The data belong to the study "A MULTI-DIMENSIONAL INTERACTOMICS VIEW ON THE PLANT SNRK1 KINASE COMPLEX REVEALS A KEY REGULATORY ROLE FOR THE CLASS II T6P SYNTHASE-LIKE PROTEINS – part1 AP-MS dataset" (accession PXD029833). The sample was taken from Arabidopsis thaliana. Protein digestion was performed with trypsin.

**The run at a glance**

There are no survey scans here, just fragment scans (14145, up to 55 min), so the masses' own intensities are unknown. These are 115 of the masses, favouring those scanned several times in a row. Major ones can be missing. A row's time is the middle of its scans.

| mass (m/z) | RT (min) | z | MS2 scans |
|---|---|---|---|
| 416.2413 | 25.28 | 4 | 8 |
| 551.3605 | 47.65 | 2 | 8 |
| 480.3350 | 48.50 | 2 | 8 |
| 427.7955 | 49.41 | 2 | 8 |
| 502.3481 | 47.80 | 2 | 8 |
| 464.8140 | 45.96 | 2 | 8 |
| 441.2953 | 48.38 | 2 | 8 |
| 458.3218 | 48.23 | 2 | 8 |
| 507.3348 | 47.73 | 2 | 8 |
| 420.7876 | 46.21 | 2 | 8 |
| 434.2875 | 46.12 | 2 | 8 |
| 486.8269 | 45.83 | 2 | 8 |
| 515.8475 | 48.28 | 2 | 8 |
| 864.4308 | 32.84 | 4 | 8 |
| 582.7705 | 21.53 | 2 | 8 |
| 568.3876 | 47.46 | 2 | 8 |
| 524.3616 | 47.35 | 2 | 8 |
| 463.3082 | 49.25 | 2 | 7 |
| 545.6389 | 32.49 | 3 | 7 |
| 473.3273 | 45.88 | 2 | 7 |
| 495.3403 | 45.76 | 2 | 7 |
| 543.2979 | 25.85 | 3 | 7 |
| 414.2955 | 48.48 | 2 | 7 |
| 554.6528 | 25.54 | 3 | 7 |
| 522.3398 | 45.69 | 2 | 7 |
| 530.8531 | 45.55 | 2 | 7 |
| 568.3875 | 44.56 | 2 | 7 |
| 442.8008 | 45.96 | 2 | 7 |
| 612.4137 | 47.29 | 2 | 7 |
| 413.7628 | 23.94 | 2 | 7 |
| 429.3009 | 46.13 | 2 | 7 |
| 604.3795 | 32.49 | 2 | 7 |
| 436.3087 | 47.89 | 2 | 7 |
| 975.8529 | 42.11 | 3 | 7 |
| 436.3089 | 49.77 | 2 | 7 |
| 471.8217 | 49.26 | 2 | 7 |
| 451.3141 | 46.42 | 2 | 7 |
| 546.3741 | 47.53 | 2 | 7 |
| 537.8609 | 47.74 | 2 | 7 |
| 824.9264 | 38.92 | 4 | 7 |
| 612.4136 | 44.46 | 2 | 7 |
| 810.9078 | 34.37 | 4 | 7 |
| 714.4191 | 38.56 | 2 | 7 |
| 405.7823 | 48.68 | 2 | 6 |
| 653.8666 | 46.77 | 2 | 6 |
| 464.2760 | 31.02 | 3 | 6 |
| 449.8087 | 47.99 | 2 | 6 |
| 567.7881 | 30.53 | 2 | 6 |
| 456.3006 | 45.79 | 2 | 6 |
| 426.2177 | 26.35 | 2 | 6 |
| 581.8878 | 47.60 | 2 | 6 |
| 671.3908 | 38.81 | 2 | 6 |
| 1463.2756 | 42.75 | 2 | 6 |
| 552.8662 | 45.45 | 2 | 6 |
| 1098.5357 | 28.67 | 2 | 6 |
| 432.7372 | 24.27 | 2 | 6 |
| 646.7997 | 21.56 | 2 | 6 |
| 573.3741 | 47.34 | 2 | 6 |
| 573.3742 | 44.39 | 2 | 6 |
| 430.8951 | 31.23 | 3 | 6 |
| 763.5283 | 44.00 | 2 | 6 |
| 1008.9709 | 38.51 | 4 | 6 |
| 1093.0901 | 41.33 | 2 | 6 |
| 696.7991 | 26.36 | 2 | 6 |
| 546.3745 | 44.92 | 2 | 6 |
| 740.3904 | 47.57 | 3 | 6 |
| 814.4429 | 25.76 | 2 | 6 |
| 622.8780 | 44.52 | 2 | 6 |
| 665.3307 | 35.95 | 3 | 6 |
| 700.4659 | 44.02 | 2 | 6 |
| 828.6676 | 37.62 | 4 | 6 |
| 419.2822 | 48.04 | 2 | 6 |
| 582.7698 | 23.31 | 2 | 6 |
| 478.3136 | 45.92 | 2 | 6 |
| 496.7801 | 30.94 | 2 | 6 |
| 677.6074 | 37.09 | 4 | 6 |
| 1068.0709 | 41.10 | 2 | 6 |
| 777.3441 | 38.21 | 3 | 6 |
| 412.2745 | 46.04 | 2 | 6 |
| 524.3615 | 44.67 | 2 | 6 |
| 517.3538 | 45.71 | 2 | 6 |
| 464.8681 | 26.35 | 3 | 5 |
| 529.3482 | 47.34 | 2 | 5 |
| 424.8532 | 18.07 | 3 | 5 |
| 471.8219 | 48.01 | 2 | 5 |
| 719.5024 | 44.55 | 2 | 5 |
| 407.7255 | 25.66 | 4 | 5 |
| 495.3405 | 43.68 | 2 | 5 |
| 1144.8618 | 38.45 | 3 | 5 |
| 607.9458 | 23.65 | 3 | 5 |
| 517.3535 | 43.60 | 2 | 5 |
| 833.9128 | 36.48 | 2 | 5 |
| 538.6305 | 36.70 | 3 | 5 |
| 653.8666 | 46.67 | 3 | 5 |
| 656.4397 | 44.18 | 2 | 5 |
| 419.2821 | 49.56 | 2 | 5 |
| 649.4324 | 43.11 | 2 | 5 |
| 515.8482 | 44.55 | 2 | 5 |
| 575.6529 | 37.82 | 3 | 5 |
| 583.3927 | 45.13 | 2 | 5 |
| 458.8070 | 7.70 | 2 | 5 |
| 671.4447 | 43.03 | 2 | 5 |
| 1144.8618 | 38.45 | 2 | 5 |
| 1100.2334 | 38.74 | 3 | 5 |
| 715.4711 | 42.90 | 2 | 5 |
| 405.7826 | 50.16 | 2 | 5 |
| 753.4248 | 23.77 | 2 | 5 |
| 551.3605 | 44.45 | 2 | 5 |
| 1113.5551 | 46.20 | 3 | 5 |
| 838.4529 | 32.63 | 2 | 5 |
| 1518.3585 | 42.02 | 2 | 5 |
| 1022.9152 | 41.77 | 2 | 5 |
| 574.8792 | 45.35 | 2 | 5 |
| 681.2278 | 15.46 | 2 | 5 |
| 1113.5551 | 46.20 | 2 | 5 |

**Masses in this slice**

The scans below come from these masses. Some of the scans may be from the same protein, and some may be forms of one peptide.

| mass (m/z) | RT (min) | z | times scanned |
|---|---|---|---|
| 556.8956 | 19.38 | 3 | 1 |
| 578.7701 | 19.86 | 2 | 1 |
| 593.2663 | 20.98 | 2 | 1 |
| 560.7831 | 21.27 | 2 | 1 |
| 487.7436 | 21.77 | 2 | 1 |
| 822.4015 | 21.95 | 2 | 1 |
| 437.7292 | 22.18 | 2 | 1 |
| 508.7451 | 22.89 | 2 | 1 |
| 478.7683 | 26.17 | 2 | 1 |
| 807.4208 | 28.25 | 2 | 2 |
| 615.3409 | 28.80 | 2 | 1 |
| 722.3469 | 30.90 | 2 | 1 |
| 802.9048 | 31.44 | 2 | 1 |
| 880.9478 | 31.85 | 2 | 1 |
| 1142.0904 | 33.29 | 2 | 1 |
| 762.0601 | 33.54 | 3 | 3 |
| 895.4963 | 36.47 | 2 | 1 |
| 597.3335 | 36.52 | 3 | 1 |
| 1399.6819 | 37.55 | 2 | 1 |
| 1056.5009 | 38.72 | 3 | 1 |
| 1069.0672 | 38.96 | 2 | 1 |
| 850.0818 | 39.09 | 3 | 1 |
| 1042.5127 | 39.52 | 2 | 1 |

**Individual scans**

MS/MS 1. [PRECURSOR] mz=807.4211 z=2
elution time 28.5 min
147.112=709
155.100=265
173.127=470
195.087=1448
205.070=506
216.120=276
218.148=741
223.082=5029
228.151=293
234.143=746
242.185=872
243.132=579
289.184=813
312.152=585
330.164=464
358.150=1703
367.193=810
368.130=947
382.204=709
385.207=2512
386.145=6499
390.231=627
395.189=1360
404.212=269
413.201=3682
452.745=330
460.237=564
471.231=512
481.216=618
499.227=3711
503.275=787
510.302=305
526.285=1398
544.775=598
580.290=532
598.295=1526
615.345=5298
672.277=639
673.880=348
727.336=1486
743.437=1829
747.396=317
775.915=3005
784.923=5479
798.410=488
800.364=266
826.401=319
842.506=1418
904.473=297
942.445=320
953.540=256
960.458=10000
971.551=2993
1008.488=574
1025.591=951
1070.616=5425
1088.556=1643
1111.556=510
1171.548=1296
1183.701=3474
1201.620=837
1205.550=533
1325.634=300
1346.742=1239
Call: (pyro)-QTSILKPSTGDVDAAK
Confidence in the match: confident, 99%
Protein: Small acidic protein-like domain-containing protein (C24_LOCUS15931, A0A5S9XLF1)
Matched peaks: y1 147.112, y2 218.148, y3 289.184, y4 404.212, y5 503.275, y10 960.458, y11 1088.556, y11^2+ 544.775, y12 1201.620, b4 413.201, b5 526.285, b11 1111.556, b13 1325.634, y10-H2O 942.445, b4-H2O 395.189, a4 385.207, precursor-H2O^2+ 798.410

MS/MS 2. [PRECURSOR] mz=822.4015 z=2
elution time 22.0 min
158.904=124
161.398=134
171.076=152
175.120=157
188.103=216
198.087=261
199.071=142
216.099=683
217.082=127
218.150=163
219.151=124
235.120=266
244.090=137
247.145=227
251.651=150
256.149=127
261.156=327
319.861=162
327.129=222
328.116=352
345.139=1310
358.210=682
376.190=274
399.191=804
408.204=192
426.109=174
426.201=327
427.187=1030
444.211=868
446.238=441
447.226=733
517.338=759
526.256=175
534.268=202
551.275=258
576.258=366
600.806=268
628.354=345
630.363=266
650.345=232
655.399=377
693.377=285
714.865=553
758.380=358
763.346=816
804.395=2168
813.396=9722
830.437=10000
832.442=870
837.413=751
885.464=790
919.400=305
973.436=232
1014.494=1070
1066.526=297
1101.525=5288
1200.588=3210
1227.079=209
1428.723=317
Call: QSEVVSEEQNRPNK
Confidence in the match: confident, 99%
Protein: At5g59460 (At5g59460, Q9LTI4)
Matched peaks: y2 261.156, y3 358.210, y5 628.354, y7 885.464, y8 1014.494, y9 1101.525, y9^2+ 551.275, y10 1200.588, y10^2+ 600.806, y11^2+ 650.345, y12 1428.723, y12^2+ 714.865, y13^2+ 758.380, b2 216.099, b3 345.139, b4 444.211, b2-H2O 198.087, b2-NH3 199.071, b3-H2O 327.129, b3-NH3 328.116, b4-H2O 426.201, b4-NH3 427.187, b5-NH3 526.256, a2 188.103, precursor-H2O^2+ 813.396, SE internal 217.082

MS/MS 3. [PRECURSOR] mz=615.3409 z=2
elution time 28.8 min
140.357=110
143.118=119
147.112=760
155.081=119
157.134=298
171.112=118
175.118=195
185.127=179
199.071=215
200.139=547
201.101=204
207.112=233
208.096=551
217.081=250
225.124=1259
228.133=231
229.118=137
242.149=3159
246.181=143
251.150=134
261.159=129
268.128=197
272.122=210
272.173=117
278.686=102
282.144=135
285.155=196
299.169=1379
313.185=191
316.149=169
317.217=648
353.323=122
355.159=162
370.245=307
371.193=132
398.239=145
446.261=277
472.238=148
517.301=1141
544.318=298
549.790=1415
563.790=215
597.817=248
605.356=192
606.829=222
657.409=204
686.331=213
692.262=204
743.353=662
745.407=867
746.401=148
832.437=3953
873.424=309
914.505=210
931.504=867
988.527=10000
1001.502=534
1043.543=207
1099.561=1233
Call: LQGVSEVAEAVK
Confidence in the match: confident, 99%
Protein: Chaperonin CPN60-like 2, mitochondrial (At3g13860, Q93ZM7)
Matched peaks: y1 147.112, y2 246.181, y3 317.217, y4 446.261, y5 517.301, y7 745.407, y8 832.437, y9 931.504, y10 988.527, b2 242.149, b3 299.169, b4 398.239, y11-NH3 1099.561, y11-H2O^2+ 549.790, b2-NH3 225.124, b3-NH3 282.144, a4 370.245, precursor-NH3^2+ 606.829, VA-CO internal 143.118, VA internal 171.112, SE-H2O internal 199.071, SE internal 217.081, EV internal 229.118, AEA internal 272.122, QGV internal 285.155, VSE internal 316.149, VAEA internal 371.193

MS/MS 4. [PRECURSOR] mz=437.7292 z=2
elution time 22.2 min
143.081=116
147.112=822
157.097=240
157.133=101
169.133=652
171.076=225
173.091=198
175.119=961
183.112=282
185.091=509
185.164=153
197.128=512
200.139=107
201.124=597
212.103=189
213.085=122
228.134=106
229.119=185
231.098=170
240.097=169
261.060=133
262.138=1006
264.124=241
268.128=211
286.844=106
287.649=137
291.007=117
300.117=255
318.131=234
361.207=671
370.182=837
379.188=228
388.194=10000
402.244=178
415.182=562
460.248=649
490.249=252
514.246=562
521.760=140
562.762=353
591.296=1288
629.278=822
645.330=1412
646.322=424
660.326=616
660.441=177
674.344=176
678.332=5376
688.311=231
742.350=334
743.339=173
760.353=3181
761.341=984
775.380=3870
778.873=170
Call: VPSTEVDK
Confidence in the match: confident, 99%
Protein: At2g32600/T26B15.16 (At2g32600, O80897)
Matched peaks: y1 147.112, y2 262.138, y3 361.207, y4 490.249, y5 591.296, y6 678.332, y7 775.380, y7^2+ 388.194, b2 197.128, b5 514.246, y7-H2O^2+ 379.188, a2 169.133, PS-CO internal 157.097, PS internal 185.091, EV-CO internal 201.124, TE-H2O internal 213.085, EV internal 229.119, TE internal 231.098, PSTE internal 415.182, PSTEVD internal 629.278

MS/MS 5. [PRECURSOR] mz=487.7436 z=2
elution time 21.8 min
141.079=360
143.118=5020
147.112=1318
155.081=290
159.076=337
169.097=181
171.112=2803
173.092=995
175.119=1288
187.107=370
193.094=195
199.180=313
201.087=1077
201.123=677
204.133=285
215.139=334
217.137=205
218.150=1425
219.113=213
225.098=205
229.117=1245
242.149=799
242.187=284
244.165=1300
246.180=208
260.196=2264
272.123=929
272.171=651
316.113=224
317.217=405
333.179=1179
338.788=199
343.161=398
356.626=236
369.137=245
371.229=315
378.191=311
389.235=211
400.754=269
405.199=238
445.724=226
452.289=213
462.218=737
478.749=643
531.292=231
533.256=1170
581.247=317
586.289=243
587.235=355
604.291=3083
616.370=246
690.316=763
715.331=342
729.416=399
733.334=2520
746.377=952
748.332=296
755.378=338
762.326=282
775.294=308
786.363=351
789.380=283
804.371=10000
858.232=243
Call: AVAEAAEDAK
Confidence in the match: confident, 99%
Protein: Uncharacterized protein T2E22.5 (T2E22.5, Q9C7B4)
Matched peaks: y1 147.112, y2 218.150, y3 333.179, y4 462.218, y5 533.256, y6 604.291, y7 733.334, y8 804.371, b2 171.112, b3 242.149, y2-NH3 201.123, y7-H2O 715.331, y8-H2O 786.363, a2 143.118, AE-CO internal 173.092, AE internal 201.087, AEA internal 272.123, AED internal 316.113, AEAA internal 343.161

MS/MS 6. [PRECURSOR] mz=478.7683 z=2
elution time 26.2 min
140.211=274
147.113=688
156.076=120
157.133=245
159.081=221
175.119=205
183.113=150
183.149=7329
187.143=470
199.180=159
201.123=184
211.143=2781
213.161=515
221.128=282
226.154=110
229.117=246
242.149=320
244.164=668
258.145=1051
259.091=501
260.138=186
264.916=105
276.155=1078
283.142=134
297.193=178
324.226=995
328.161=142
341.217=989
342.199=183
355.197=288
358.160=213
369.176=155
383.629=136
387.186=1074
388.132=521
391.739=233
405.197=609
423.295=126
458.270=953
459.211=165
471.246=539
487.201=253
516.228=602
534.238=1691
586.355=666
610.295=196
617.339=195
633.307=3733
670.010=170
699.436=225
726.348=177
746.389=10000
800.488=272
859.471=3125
Call: PIIVEEEK
Confidence in the match: confident, 99%
Protein: HIT-type Zinc finger family protein (At4g28820, A0A1P8B7B4)
Matched peaks: y1 147.113, y2 276.155, y3 405.197, y4 534.238, y5 633.307, y6 746.389, y7 859.471, b2 211.143, b3 324.226, b4 423.295, y2-H2O 258.145, y3-H2O 387.186, y4-H2O 516.228, a2 183.149, VE-CO internal 201.123, IV internal 213.161, VE internal 229.117, EE internal 259.091, IVE internal 342.199, VEE internal 358.160, EEE internal 388.132, IVEE internal 471.246, VEEE internal 487.201

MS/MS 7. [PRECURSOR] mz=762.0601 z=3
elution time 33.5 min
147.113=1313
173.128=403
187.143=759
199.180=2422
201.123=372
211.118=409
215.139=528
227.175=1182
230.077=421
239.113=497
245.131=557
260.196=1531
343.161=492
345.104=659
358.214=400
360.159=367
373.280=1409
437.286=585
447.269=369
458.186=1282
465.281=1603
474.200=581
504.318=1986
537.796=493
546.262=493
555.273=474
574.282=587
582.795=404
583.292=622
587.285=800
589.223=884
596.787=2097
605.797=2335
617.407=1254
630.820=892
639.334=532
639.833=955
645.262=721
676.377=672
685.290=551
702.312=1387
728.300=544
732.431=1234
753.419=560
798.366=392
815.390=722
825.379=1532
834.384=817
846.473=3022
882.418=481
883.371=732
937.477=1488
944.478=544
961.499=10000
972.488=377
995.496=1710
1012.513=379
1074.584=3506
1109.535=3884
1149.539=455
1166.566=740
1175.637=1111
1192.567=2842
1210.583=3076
Call: IITHPNFN(deam)GNTLDNDIMLIK
Confidence in the match: fairly confident, 90%
Protein: Trypsin (P00761, Sus scrofa), a common contaminant
Matched peaks: y1 147.113, y2 260.196, y3 373.280, y3^2+ 187.143, y4 504.318, y5 617.407, y6 732.431, y7 846.473, y8 961.499, y9 1074.584, y9^2+ 537.796, y10 1175.637, b2 227.175, b4 465.281, b6 676.377, b9 995.496, b10 1109.535, b10^2+ 555.273, b11 1210.583, b11^2+ 605.797, b15^2+ 834.384, y8-NH3 944.478, b4-H2O 447.269, b10-H2O^2+ 546.262, b11-H2O 1192.567, b11-H2O^2+ 596.787, b15-H2O^2+ 825.379, b16-NH3^2+ 882.418, a2 199.180, a4 437.286, TH-CO internal 211.118, IT internal 215.139, DN internal 230.077, TH internal 239.113, IM internal 245.131, LDN internal 343.161, DND internal 345.104, IML internal 358.214, DIM internal 360.159, LDND internal 458.186, PNFN(deam) internal 474.200, PNFN(deam)GN internal 645.262

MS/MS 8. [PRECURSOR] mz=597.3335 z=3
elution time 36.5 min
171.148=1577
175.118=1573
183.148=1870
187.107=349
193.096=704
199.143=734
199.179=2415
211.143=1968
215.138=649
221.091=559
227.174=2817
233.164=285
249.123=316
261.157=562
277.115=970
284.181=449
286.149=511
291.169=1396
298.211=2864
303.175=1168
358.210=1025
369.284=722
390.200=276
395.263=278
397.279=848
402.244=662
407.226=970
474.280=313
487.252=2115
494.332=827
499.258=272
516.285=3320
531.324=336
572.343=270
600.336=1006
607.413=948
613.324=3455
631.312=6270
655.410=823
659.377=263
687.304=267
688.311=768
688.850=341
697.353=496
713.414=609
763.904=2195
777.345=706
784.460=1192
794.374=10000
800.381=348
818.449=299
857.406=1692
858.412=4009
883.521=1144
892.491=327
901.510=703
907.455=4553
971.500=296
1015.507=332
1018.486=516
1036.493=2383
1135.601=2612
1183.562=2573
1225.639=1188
Call: LLAVPLFELYDNVQR
Confidence in the match: confident, 99%
Protein: Pre-mRNA cleavage factor Im 25 kDa subunit 2 (CFIS2, Q8GXS3)
Matched peaks: y1 175.118, y2 303.175, y3 402.244, y4 516.285, y5 631.312, y6 794.374, y7 907.455, y8 1036.493, y9 1183.562, y11^2+ 697.353, b2 227.174, b3 298.211, b4 397.279, b5 494.332, b6 607.413, b8 883.521, y2-NH3 286.149, y4-NH3 499.258, y6-NH3 777.345, y8-H2O 1018.486, a2 199.179, a4 369.284, PL-CO internal 183.148, PL internal 211.143, LF-CO internal 233.164, FE-CO internal 249.123, LF internal 261.157, FE internal 277.115, PLF internal 358.210, LFE internal 390.200, PLFE internal 487.252, PLFEL internal 600.336

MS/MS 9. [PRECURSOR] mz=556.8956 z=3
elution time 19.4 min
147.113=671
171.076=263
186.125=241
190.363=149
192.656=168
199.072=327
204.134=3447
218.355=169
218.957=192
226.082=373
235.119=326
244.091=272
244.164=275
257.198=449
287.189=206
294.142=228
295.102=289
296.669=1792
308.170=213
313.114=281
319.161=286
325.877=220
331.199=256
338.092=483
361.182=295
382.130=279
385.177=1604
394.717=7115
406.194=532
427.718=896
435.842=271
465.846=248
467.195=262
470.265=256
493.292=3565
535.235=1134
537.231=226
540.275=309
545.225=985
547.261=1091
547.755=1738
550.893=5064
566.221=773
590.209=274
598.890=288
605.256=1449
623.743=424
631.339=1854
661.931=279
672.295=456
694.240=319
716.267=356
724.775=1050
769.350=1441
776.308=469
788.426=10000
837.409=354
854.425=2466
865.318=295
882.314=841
Call: ENSEHDSTPHESN(deam)GK
Confidence in the match: confident, 99%
Protein: CCHC-type domain-containing protein (AN1_LOCUS14673, A0A654FI58)
Matched peaks: y1 147.113, y2 204.134, y3 319.161, y4 406.194, y5 535.235, y6 672.295, y7 769.350, y7^2+ 385.177, y11^2+ 605.256, b2 244.091, y2-H2O 186.125, b2-H2O 226.082, b3-H2O 313.114, b6-H2O 694.240, b8-H2O 882.314, precursor-H2O^3+ 550.893, PHESN(deam) internal 566.221

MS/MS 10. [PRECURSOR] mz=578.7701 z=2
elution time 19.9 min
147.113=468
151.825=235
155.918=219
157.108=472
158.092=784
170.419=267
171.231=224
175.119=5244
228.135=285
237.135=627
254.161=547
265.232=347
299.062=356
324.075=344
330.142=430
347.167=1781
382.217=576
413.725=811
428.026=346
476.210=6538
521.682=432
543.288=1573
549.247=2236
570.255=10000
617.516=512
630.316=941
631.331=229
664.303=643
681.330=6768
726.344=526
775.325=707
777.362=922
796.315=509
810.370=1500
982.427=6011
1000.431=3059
Call: RPQPSDEGDR
Confidence in the match: confident, 99%
Protein: Embryonic abundant protein-like (EFD, Q9M389)
Matched peaks: y1 175.119, y3 347.167, y4 476.210, y7 775.325, y9 1000.431, b2 254.161, b3 382.217, b6 681.330, b7 810.370, b9 982.427, y1-H2O 157.108, y1-NH3 158.092, y3-NH3 330.142, b2-NH3 237.135, b6-NH3 664.303, precursor-NH3^2+ 570.255

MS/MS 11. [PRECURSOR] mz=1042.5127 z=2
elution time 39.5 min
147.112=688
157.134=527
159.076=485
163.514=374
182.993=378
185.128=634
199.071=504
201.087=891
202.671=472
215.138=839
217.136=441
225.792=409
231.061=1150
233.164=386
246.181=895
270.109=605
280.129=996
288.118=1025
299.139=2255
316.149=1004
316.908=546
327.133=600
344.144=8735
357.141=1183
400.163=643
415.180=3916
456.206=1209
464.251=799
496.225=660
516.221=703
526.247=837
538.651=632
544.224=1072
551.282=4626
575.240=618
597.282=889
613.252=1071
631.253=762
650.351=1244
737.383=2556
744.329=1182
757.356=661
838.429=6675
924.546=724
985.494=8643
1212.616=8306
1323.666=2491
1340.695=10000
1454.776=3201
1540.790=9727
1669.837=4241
Call: DDLAESLQNLFTSVSSMVK
Confidence in the match: confident, 99%
Protein: Biogenesis of lysosome-related organelles complex 1 subunit 2 (BLOS2, F4K657)
Matched peaks: y1 147.112, y2 246.181, y4 464.251, y5 551.282, y6 650.351, y7 737.383, y8 838.429, y9 985.494, y11 1212.616, y12 1340.695, y14 1540.790, y15 1669.837, b2 231.061, b3 344.144, b4 415.180, b5 544.224, b6 631.253, b7 744.329, y12-NH3 1323.666, b6-H2O 613.252, a3 316.149, LA-CO internal 157.134, LA internal 185.128, AE internal 201.087, AES-H2O internal 270.109, AES internal 288.118

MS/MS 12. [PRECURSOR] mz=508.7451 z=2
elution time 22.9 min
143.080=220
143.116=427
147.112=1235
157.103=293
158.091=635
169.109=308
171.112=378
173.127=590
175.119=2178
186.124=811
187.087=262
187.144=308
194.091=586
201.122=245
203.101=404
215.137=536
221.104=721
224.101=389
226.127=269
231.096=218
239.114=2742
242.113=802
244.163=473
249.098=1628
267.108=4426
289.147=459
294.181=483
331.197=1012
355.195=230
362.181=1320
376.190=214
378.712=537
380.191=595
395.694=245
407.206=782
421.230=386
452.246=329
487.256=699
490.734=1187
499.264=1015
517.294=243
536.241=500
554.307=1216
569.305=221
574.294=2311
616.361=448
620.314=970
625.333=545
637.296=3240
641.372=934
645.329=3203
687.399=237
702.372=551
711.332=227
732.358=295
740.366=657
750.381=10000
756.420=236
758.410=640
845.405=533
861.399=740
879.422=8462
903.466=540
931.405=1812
Call: HEITETMR
Confidence in the match: confident, 99%
Protein: Pre-mRNA-splicing factor ATP-dependent RNA helicase DEAH7 (CUV, F4K2E9)
Matched peaks: y1 175.119, y3 407.206, y5 637.296, y6 750.381, y7 879.422, b2 267.108, b3 380.191, b6 711.332, y1-NH3 158.091, b2-H2O 249.098, b3-H2O 362.181, a2 239.114, IT-CO internal 187.144, TE-CO internal 203.101, IT internal 215.137, TE internal 231.096

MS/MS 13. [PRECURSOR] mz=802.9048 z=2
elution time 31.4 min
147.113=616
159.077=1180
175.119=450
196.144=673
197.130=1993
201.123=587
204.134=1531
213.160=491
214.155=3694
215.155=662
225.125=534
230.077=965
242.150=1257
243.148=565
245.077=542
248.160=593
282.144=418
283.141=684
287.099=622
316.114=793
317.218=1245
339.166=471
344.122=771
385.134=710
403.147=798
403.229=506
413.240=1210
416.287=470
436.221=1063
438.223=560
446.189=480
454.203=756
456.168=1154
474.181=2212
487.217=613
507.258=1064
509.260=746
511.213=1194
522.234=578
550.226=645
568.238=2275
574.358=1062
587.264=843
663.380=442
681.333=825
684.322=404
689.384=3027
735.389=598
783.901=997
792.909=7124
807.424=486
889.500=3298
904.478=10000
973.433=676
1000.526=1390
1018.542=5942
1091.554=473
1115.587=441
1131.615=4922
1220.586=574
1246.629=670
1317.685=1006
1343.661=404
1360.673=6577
Call: SAEDAIESLN(deam)GTVIGK
Confidence in the match: confident, 99%
Protein: Polyadenylate-binding protein RBP47B (RBP47B, Q0WW84)
Matched peaks: y1 147.113, y2 204.134, y3 317.218, y4 416.287, y6 574.358, y7 689.384, y9 889.500, y10 1018.542, y11 1131.615, y13 1317.685, b2 159.077, b4 403.147, b5 474.181, b6 587.264, y10-H2O 1000.526, b4-H2O 385.134, b5-H2O 456.168, a5 446.189, AED internal 316.114

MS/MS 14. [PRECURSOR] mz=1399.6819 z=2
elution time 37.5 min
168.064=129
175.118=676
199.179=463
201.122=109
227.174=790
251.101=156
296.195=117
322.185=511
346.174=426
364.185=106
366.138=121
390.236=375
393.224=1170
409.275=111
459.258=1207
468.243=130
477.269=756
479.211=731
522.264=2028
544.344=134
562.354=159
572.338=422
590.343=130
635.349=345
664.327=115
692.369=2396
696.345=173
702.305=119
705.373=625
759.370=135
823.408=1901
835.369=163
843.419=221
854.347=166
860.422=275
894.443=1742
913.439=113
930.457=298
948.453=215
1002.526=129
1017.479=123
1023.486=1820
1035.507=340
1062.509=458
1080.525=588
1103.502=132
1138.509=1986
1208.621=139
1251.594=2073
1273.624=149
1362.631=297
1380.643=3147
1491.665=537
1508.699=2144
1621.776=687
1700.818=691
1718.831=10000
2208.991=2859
Call: LIYSIDSSSNPLQELDEAMGIEAFR
Confidence in the match: confident, 99%
Protein: HIT-type Zinc finger family protein (At4g28820, A0A1P8B7B4)
Matched peaks: y1 175.118, y2 322.185, y3 393.224, y4 522.264, y5 635.349, y6 692.369, y7 823.408, y8 894.443, y9 1023.486, y10 1138.509, y11 1251.594, y12 1380.643, y13 1508.699, y14 1621.776, y15 1718.831, y20 2208.991, b2 227.174, b3 390.236, b4 477.269, b6 705.373, b10 1080.525, y12-H2O 1362.631, y13-NH3 1491.665, y15-H2O 1700.818, b4-H2O 459.258, b5-H2O 572.338, b9-H2O 948.453, b10-H2O 1062.509, b12-NH3 1273.624, a2 199.179, SI internal 201.122, YS internal 251.101, IYS-H2O internal 346.174, IYS internal 364.185, PLQE internal 468.243, YSID internal 479.211

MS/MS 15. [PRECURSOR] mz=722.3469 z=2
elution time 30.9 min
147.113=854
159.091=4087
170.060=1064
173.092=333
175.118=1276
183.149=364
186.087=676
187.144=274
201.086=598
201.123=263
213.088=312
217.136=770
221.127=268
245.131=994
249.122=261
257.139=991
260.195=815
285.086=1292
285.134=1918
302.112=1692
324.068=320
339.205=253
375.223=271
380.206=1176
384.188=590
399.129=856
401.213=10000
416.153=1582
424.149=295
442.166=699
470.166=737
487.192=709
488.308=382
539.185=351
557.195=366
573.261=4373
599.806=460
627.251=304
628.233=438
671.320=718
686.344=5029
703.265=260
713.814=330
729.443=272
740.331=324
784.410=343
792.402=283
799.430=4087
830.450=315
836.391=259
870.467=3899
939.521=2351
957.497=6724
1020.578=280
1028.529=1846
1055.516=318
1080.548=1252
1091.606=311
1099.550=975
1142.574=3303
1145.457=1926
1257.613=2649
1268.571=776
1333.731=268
Call: WDNASALIGDPER
Confidence in the match: confident, 99%
Protein: Small acidic protein-like domain-containing protein (C24_LOCUS15931, A0A5S9XLF1)
Matched peaks: y1 175.118, y3 401.213, y5 573.261, y6 686.344, y7 799.430, y8 870.467, y9 957.497, y10 1028.529, y11 1142.574, y12 1257.613, b2 302.112, b3 416.153, b4 487.192, y3-NH3 384.188, b3-NH3 399.129, b4-NH3 470.166, b5-NH3 557.195, b6-H2O 627.251, b6-NH3 628.233, b7-H2O 740.331, NA internal 186.087, DP internal 213.088, Imm-W 159.091

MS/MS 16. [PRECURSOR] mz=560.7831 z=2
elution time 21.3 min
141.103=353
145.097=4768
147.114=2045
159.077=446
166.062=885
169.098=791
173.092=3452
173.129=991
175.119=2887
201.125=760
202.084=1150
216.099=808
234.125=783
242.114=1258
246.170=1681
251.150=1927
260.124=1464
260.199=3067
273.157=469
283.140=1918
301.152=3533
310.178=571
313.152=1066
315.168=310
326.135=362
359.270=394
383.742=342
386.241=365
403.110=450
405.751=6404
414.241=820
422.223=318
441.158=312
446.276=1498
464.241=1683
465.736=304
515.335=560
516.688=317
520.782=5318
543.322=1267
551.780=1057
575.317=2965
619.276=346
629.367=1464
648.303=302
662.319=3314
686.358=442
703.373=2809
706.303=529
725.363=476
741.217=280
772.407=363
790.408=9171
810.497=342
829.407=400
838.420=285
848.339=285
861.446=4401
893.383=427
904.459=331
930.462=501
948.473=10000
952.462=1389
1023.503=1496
Call: TASASQETVAR
Confidence in the match: confident, 99%
Protein: 26S proteasome non-ATPase regulatory subunit 4 homolog (RPN10, P55034)
Matched peaks: y1 175.119, y4 446.276, y5 575.317, y6 703.373, y7 790.408, y8 861.446, y9 948.473, b2 173.092, b3 260.124, y6-NH3 686.358, y7-H2O 772.407, y8-H2O^2+ 422.223, y9-H2O 930.462, y9-H2O^2+ 465.736, b3-H2O 242.114, b4-H2O 313.152, a2 145.097, precursor-H2O^2+ 551.780, AS internal 159.077, TV-CO internal 173.129, TV internal 201.125, SQ internal 216.099

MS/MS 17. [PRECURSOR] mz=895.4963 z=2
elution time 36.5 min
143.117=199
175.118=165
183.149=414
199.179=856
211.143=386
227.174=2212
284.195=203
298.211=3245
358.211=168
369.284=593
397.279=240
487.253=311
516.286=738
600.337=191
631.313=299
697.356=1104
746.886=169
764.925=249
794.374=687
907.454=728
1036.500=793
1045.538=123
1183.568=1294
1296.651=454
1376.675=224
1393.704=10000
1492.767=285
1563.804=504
Same neutral mass as scan 8, in a different charge state and at about the same time. Shared peaks include that scan's y1, y4, y5, y6, y7, y8, y9 and y11^2+.
Call: LLAVPLFELYDNVQR
Confidence in the match: confident, 99%
Protein: Pre-mRNA cleavage factor Im 25 kDa subunit 2 (CFIS2, Q8GXS3)
Matched peaks: y1 175.118, y4 516.286, y5 631.313, y6 794.374, y7 907.454, y8 1036.500, y9 1183.568, y10 1296.651, y11 1393.704, y11^2+ 697.356, y12 1492.767, y12^2+ 746.886, y13 1563.804, b2 227.174, b3 298.211, b4 397.279, y11-NH3 1376.675, a2 199.179, a4 369.284, PL-CO internal 183.149, PL internal 211.143, LAV internal 284.195, PLF internal 358.211, PLFE internal 487.253, PLFEL internal 600.337

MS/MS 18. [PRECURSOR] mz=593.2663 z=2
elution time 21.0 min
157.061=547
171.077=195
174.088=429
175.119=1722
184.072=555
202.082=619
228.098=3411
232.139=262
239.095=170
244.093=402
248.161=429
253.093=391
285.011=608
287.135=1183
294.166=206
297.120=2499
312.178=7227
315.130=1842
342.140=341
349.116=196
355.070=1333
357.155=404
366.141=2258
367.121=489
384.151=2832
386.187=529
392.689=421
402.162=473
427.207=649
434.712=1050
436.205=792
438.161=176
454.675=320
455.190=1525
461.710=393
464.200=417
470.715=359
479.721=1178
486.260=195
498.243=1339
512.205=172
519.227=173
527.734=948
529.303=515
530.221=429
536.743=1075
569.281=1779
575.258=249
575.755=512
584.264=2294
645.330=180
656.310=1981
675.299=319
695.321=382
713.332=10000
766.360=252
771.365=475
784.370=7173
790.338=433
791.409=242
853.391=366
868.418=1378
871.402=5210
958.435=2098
Call: (ac)-ANSSAGSAADHR
Confidence in the match: confident, 99%
Protein: Protein ESSENTIAL FOR POTEXVIRUS ACCUMULATION 1 (EXA1, Q9FMM3)
Matched peaks: y1 175.119, y2 312.178, y3 427.207, y4 498.243, y5 569.281, y6 656.310, y7 713.332, y8 784.370, y8^2+ 392.689, y9 871.402, y9^2+ 436.205, y10 958.435, y10^2+ 479.721, y11^2+ 536.743, b2 228.098, b3 315.130, b4 402.162, b6 530.221, y2-H2O 294.166, y7-H2O 695.321, y8-H2O 766.360, y9-H2O 853.391, y10-H2O^2+ 470.715, y11-H2O^2+ 527.734, b3-H2O 297.120, b4-H2O 384.151, b5-H2O 455.190, b6-H2O 512.205, a3 287.135, precursor-H2O^2+ 584.264, NS-CO internal 174.088, NS-H2O internal 184.072, NS internal 202.082, DH internal 253.093

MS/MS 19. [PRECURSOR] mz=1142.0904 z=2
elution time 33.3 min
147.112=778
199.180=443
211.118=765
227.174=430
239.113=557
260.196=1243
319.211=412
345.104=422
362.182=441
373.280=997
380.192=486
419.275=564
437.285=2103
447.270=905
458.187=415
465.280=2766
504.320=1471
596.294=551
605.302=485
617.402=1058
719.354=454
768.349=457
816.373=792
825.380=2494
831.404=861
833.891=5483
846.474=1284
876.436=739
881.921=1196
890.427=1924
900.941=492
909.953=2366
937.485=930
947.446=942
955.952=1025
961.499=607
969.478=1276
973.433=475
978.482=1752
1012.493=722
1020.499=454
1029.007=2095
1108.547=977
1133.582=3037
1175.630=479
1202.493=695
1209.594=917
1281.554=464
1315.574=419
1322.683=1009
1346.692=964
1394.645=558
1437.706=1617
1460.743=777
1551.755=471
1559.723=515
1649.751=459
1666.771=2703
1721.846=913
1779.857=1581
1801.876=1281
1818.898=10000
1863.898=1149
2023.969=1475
Compared with scan 7, this peptide measures about 0.99 Da lighter. Shared peaks include scan 7's y1, y2, y3, y4, y5, y7, y8 and y10. Shifted by that mass, divided by the ion's charge: that scan's b10 to 1108.547, b11 to 1209.594, b11^2+ to 605.302, b15^2+ to 833.891.
Call: IITHPNFNGNTLDNDIMLIK
Confidence in the match: confident, 99%
Protein: Trypsin (P00761, Sus scrofa), a common contaminant
Matched peaks: y1 147.112, y2 260.196, y3 373.280, y4 504.320, y5 617.402, y7 846.474, y8 961.499, y10 1175.630, y12 1346.692, y13 1460.743, y15 1721.846, y16 1818.898, y16^2+ 909.953, y17^2+ 978.482, y18^2+ 1029.007, b2 227.174, b4 465.280, b8 937.485, b10 1108.547, b11 1209.594, b11^2+ 605.302, b12 1322.683, b13 1437.706, b13^2+ 719.354, b14 1551.755, b15 1666.771, b15^2+ 833.891, b16 1779.857, b16^2+ 890.427, b17^2+ 955.952, b18 2023.969, b18^2+ 1012.493, y16-NH3 1801.876, y16-H2O^2+ 900.941, y17-H2O^2+ 969.478, y18-NH3^2+ 1020.499, b4-H2O 447.270, b11-H2O^2+ 596.294, b15-NH3 1649.751, b15-NH3^2+ 825.380, b16-NH3^2+ 881.921, b17-NH3^2+ 947.446, a2 199.180, a4 437.285, precursor-NH3^2+ 1133.582, TH-CO internal 211.118, TH internal 239.113, DND internal 345.104, LDND internal 458.187

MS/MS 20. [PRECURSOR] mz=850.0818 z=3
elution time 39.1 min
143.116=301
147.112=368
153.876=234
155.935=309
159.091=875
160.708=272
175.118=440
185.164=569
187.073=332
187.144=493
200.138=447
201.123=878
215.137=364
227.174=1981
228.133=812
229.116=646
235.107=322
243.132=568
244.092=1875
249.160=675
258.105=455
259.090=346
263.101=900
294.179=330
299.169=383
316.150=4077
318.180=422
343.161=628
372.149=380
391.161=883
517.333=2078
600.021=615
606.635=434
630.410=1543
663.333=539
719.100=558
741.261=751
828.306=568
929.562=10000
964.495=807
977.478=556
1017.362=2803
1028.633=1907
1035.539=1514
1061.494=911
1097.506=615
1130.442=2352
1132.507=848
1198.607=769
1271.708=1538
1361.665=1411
Call: EENEQEEEIFDQVGEILGTLVK
Confidence in the match: fairly confident, 90%
Protein: Emb2734 (AXX17_At5g19740, A0A178UQ41)
Matched peaks: y1 147.112, y5 517.333, y6 630.410, y9 929.562, y10 1028.633, y12 1271.708, b2 259.090, b8 1017.362, b9 1130.442, b6-H2O 741.261, TL-CO internal 187.144, QV-CO internal 200.138, TL internal 215.137, IL internal 227.174, QV internal 228.133, FD-CO internal 235.107, EI internal 243.132, EN internal 244.092, EQ internal 258.105, FD internal 263.101, DQV internal 343.161, NEQ internal 372.149, FDQ internal 391.161

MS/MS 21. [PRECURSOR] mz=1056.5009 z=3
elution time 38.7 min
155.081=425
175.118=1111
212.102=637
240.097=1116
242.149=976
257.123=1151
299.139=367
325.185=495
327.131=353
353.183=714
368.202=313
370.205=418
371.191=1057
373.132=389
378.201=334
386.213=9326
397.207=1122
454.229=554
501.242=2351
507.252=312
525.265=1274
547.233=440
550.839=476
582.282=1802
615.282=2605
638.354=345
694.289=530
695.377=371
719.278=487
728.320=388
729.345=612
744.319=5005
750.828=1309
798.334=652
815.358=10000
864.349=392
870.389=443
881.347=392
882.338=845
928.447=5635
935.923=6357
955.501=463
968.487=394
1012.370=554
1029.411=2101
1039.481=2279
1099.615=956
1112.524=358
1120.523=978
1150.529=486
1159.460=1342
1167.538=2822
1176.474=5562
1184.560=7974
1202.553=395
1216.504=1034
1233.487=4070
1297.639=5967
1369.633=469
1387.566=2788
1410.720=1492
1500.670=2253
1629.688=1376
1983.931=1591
Call: MPGNFGDYFFGPGLEQLIQQLAENDPNR
Confidence in the match: fairly confident, 85%
Alternatives: PMGNFGDYFFGPGLEQLIQQLAENDPNR, doubtful, 10%
Protein: E3 ubiquitin-protein ligase RING1-like (At3g19950, Q8LPN7)
Matched peaks (first sequence): y1 175.118, y3 386.213, y4 501.242, y5 615.282, y6 744.319, y7 815.358, y8 928.447, y10 1184.560, y11 1297.639, y12 1410.720, b5 547.233, b7 719.278, b8 882.338, b9 1029.411, b10 1176.474, b11 1233.487, b13 1387.566, b14 1500.670, b15 1629.688, b18 1983.931, y3-H2O 368.202, y5-H2O^2+ 299.139, y7-NH3 798.334, y9-NH3 1039.481, y10-NH3 1167.538, b9-NH3 1012.370, b10-NH3 1159.460, PG internal 155.081, PN internal 212.102, QL internal 242.149, QQ internal 257.123, GPGL internal 325.185, NDP internal 327.131, LEQ-H2O internal 353.183, IQQ internal 370.205, LEQ internal 371.191, PGLE internal 397.207, PGLEQ internal 525.265

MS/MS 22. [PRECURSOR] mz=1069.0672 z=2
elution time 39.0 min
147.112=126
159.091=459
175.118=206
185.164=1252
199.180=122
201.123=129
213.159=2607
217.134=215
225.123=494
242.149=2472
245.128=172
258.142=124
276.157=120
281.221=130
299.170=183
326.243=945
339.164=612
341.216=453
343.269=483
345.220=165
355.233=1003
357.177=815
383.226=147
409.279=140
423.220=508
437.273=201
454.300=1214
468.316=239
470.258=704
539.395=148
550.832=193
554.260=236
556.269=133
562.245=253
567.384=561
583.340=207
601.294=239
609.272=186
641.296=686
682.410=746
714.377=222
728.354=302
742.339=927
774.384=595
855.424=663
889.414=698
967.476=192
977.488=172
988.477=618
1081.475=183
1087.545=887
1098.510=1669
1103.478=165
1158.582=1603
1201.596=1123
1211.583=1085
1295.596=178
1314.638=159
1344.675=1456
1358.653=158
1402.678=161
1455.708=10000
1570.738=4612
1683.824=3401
Call: VLLQLDPFLNELTSMFEK
Confidence in the match: confident, 99%
Protein: Signal recognition particle 14 kDa protein (SRP14, O04421)
Matched peaks: y1 147.112, y2 276.157, y3 423.220, y4 554.260, y5 641.296, y6 742.339, y7 855.424, y9 1098.510, y10 1211.583, y11 1358.653, y12 1455.708, y12^2+ 728.354, y13 1570.738, y14 1683.824, b2 213.159, b3 326.243, b4 454.300, b5 567.384, b6 682.410, y2-H2O 258.142, y9-NH3 1081.475, b4-NH3 437.273, a2 185.164, PF-CO internal 217.134, LQ internal 242.149, PF internal 245.128, LLQ internal 355.233, QLD internal 357.177, LLQL internal 468.316, LQLD internal 470.258, PFLNE internal 601.294, PFLNEL internal 714.377

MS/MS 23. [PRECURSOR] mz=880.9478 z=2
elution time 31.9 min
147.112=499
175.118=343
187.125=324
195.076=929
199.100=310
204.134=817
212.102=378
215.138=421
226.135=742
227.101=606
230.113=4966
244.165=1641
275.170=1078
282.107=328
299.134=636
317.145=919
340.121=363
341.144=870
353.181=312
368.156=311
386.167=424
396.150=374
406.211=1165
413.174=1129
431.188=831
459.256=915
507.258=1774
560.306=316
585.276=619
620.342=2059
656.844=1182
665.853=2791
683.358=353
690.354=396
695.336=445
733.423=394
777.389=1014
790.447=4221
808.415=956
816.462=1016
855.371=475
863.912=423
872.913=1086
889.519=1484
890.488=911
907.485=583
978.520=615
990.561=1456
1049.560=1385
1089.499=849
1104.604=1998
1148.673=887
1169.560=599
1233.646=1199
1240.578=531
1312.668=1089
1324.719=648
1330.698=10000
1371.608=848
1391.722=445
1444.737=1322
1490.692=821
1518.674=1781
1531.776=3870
Call: TQSNPENTVGILTMAGK
Confidence in the match: confident, 99%
Protein: 26S proteasome non-ATPase regulatory subunit 4 homolog (RPN10, P55034)
Matched peaks: y1 147.112, y2 204.134, y3 275.170, y4 406.211, y5 507.258, y6 620.342, y7 733.423, y8 790.447, y9 889.519, y10 990.561, y11 1104.604, y12 1233.646, y13 1330.698, y13^2+ 665.853, y14 1444.737, y15 1531.776, b2 230.113, b3 317.145, b4 431.188, y13-H2O^2+ 656.844, b2-H2O 212.102, b3-H2O 299.134, b4-H2O 413.174, LT internal 215.138, PE internal 227.101, NPE internal 341.144

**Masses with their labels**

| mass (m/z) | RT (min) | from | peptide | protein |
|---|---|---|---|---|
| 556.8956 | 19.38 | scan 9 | ENSEHDSTPHESN(deam)GK | CCHC-type domain-containing protein (A0A654FI58) |
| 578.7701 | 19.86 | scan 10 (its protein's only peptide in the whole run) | RPQPSDEGDR | EFD (rests on one peptide) |
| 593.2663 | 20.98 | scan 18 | (ac)-ANSSAGSAADHR | EXA1 |
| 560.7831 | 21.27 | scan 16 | TASASQETVAR | RPN10 |
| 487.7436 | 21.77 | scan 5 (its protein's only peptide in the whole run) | AVAEAAEDAK | T2E22.5 (rests on one peptide) |
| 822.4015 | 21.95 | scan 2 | QSEVVSEEQNRPNK | At5g59460 (Q9LTI4) |
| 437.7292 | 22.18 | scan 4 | VPSTEVDK | At2g32600/T26B15.16 (O80897) |
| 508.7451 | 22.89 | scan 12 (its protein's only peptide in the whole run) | HEITETMR | CUV (rests on one peptide) |
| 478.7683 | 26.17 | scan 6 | PIIVEEEK | HIT-type Zinc finger family protein (A0A1P8B7B4) |
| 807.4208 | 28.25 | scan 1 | (pyro)-QTSILKPSTGDVDAAK | Small acidic protein-like domain-containing protein (A0A5S9XLF1) |
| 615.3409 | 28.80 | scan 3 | LQGVSEVAEAVK | At3g13860 |
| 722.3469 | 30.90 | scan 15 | WDNASALIGDPER | Small acidic protein-like domain-containing protein (A0A5S9XLF1) |
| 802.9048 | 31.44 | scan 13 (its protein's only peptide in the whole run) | SAEDAIESLN(deam)GTVIGK | RBP47B (rests on one peptide) |
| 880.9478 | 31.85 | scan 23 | TQSNPENTVGILTMAGK | RPN10 |
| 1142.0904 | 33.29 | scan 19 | IITHPNFNGNTLDNDIMLIK | Trypsin (P00761) of Sus scrofa, a contaminant |
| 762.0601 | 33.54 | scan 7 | IITHPNFN(deam)GNTLDNDIMLIK | Trypsin (P00761) of Sus scrofa, a contaminant |
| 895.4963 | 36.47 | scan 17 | LLAVPLFELYDNVQR | CFIS2 |
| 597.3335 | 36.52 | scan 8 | LLAVPLFELYDNVQR | CFIS2 |
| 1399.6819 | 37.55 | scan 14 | LIYSIDSSSNPLQELDEAMGIEAFR | HIT-type Zinc finger family protein (A0A1P8B7B4) |
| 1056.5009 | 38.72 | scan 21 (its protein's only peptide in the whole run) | MPGNFGDYFFGPGLEQLIQQLAENDPNR | At3g19950 (rests on one peptide) |
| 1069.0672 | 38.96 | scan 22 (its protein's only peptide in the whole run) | VLLQLDPFLNELTSMFEK | SRP14 (rests on one peptide) |
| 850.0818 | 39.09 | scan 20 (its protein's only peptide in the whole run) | EENEQEEEIFDQVGEILGTLVK | Emb2734 (A0A178UQ41) (rests on one peptide) |
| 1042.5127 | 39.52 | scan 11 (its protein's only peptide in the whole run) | DDLAESLQNLFTSVSSMVK | BLOS2 (rests on one peptide) |

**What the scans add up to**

- Scans 1 and 15: 2 peptides of Small acidic protein-like domain-containing protein (C24_LOCUS15931, A0A5S9XLF1). These scans cover residues 308-323 and 368-380 of its 436 residues.
- Scans 6 and 14: 2 peptides of HIT-type Zinc finger family protein (At4g28820, A0A1P8B7B4). These scans cover residues 96-103 and 132-156 of its 181 residues.
- Scans 16 and 23: 2 peptides of 26S proteasome non-ATPase regulatory subunit 4 homolog (RPN10, P55034). These scans cover residues 41-57 and 261-271 of its 386 residues.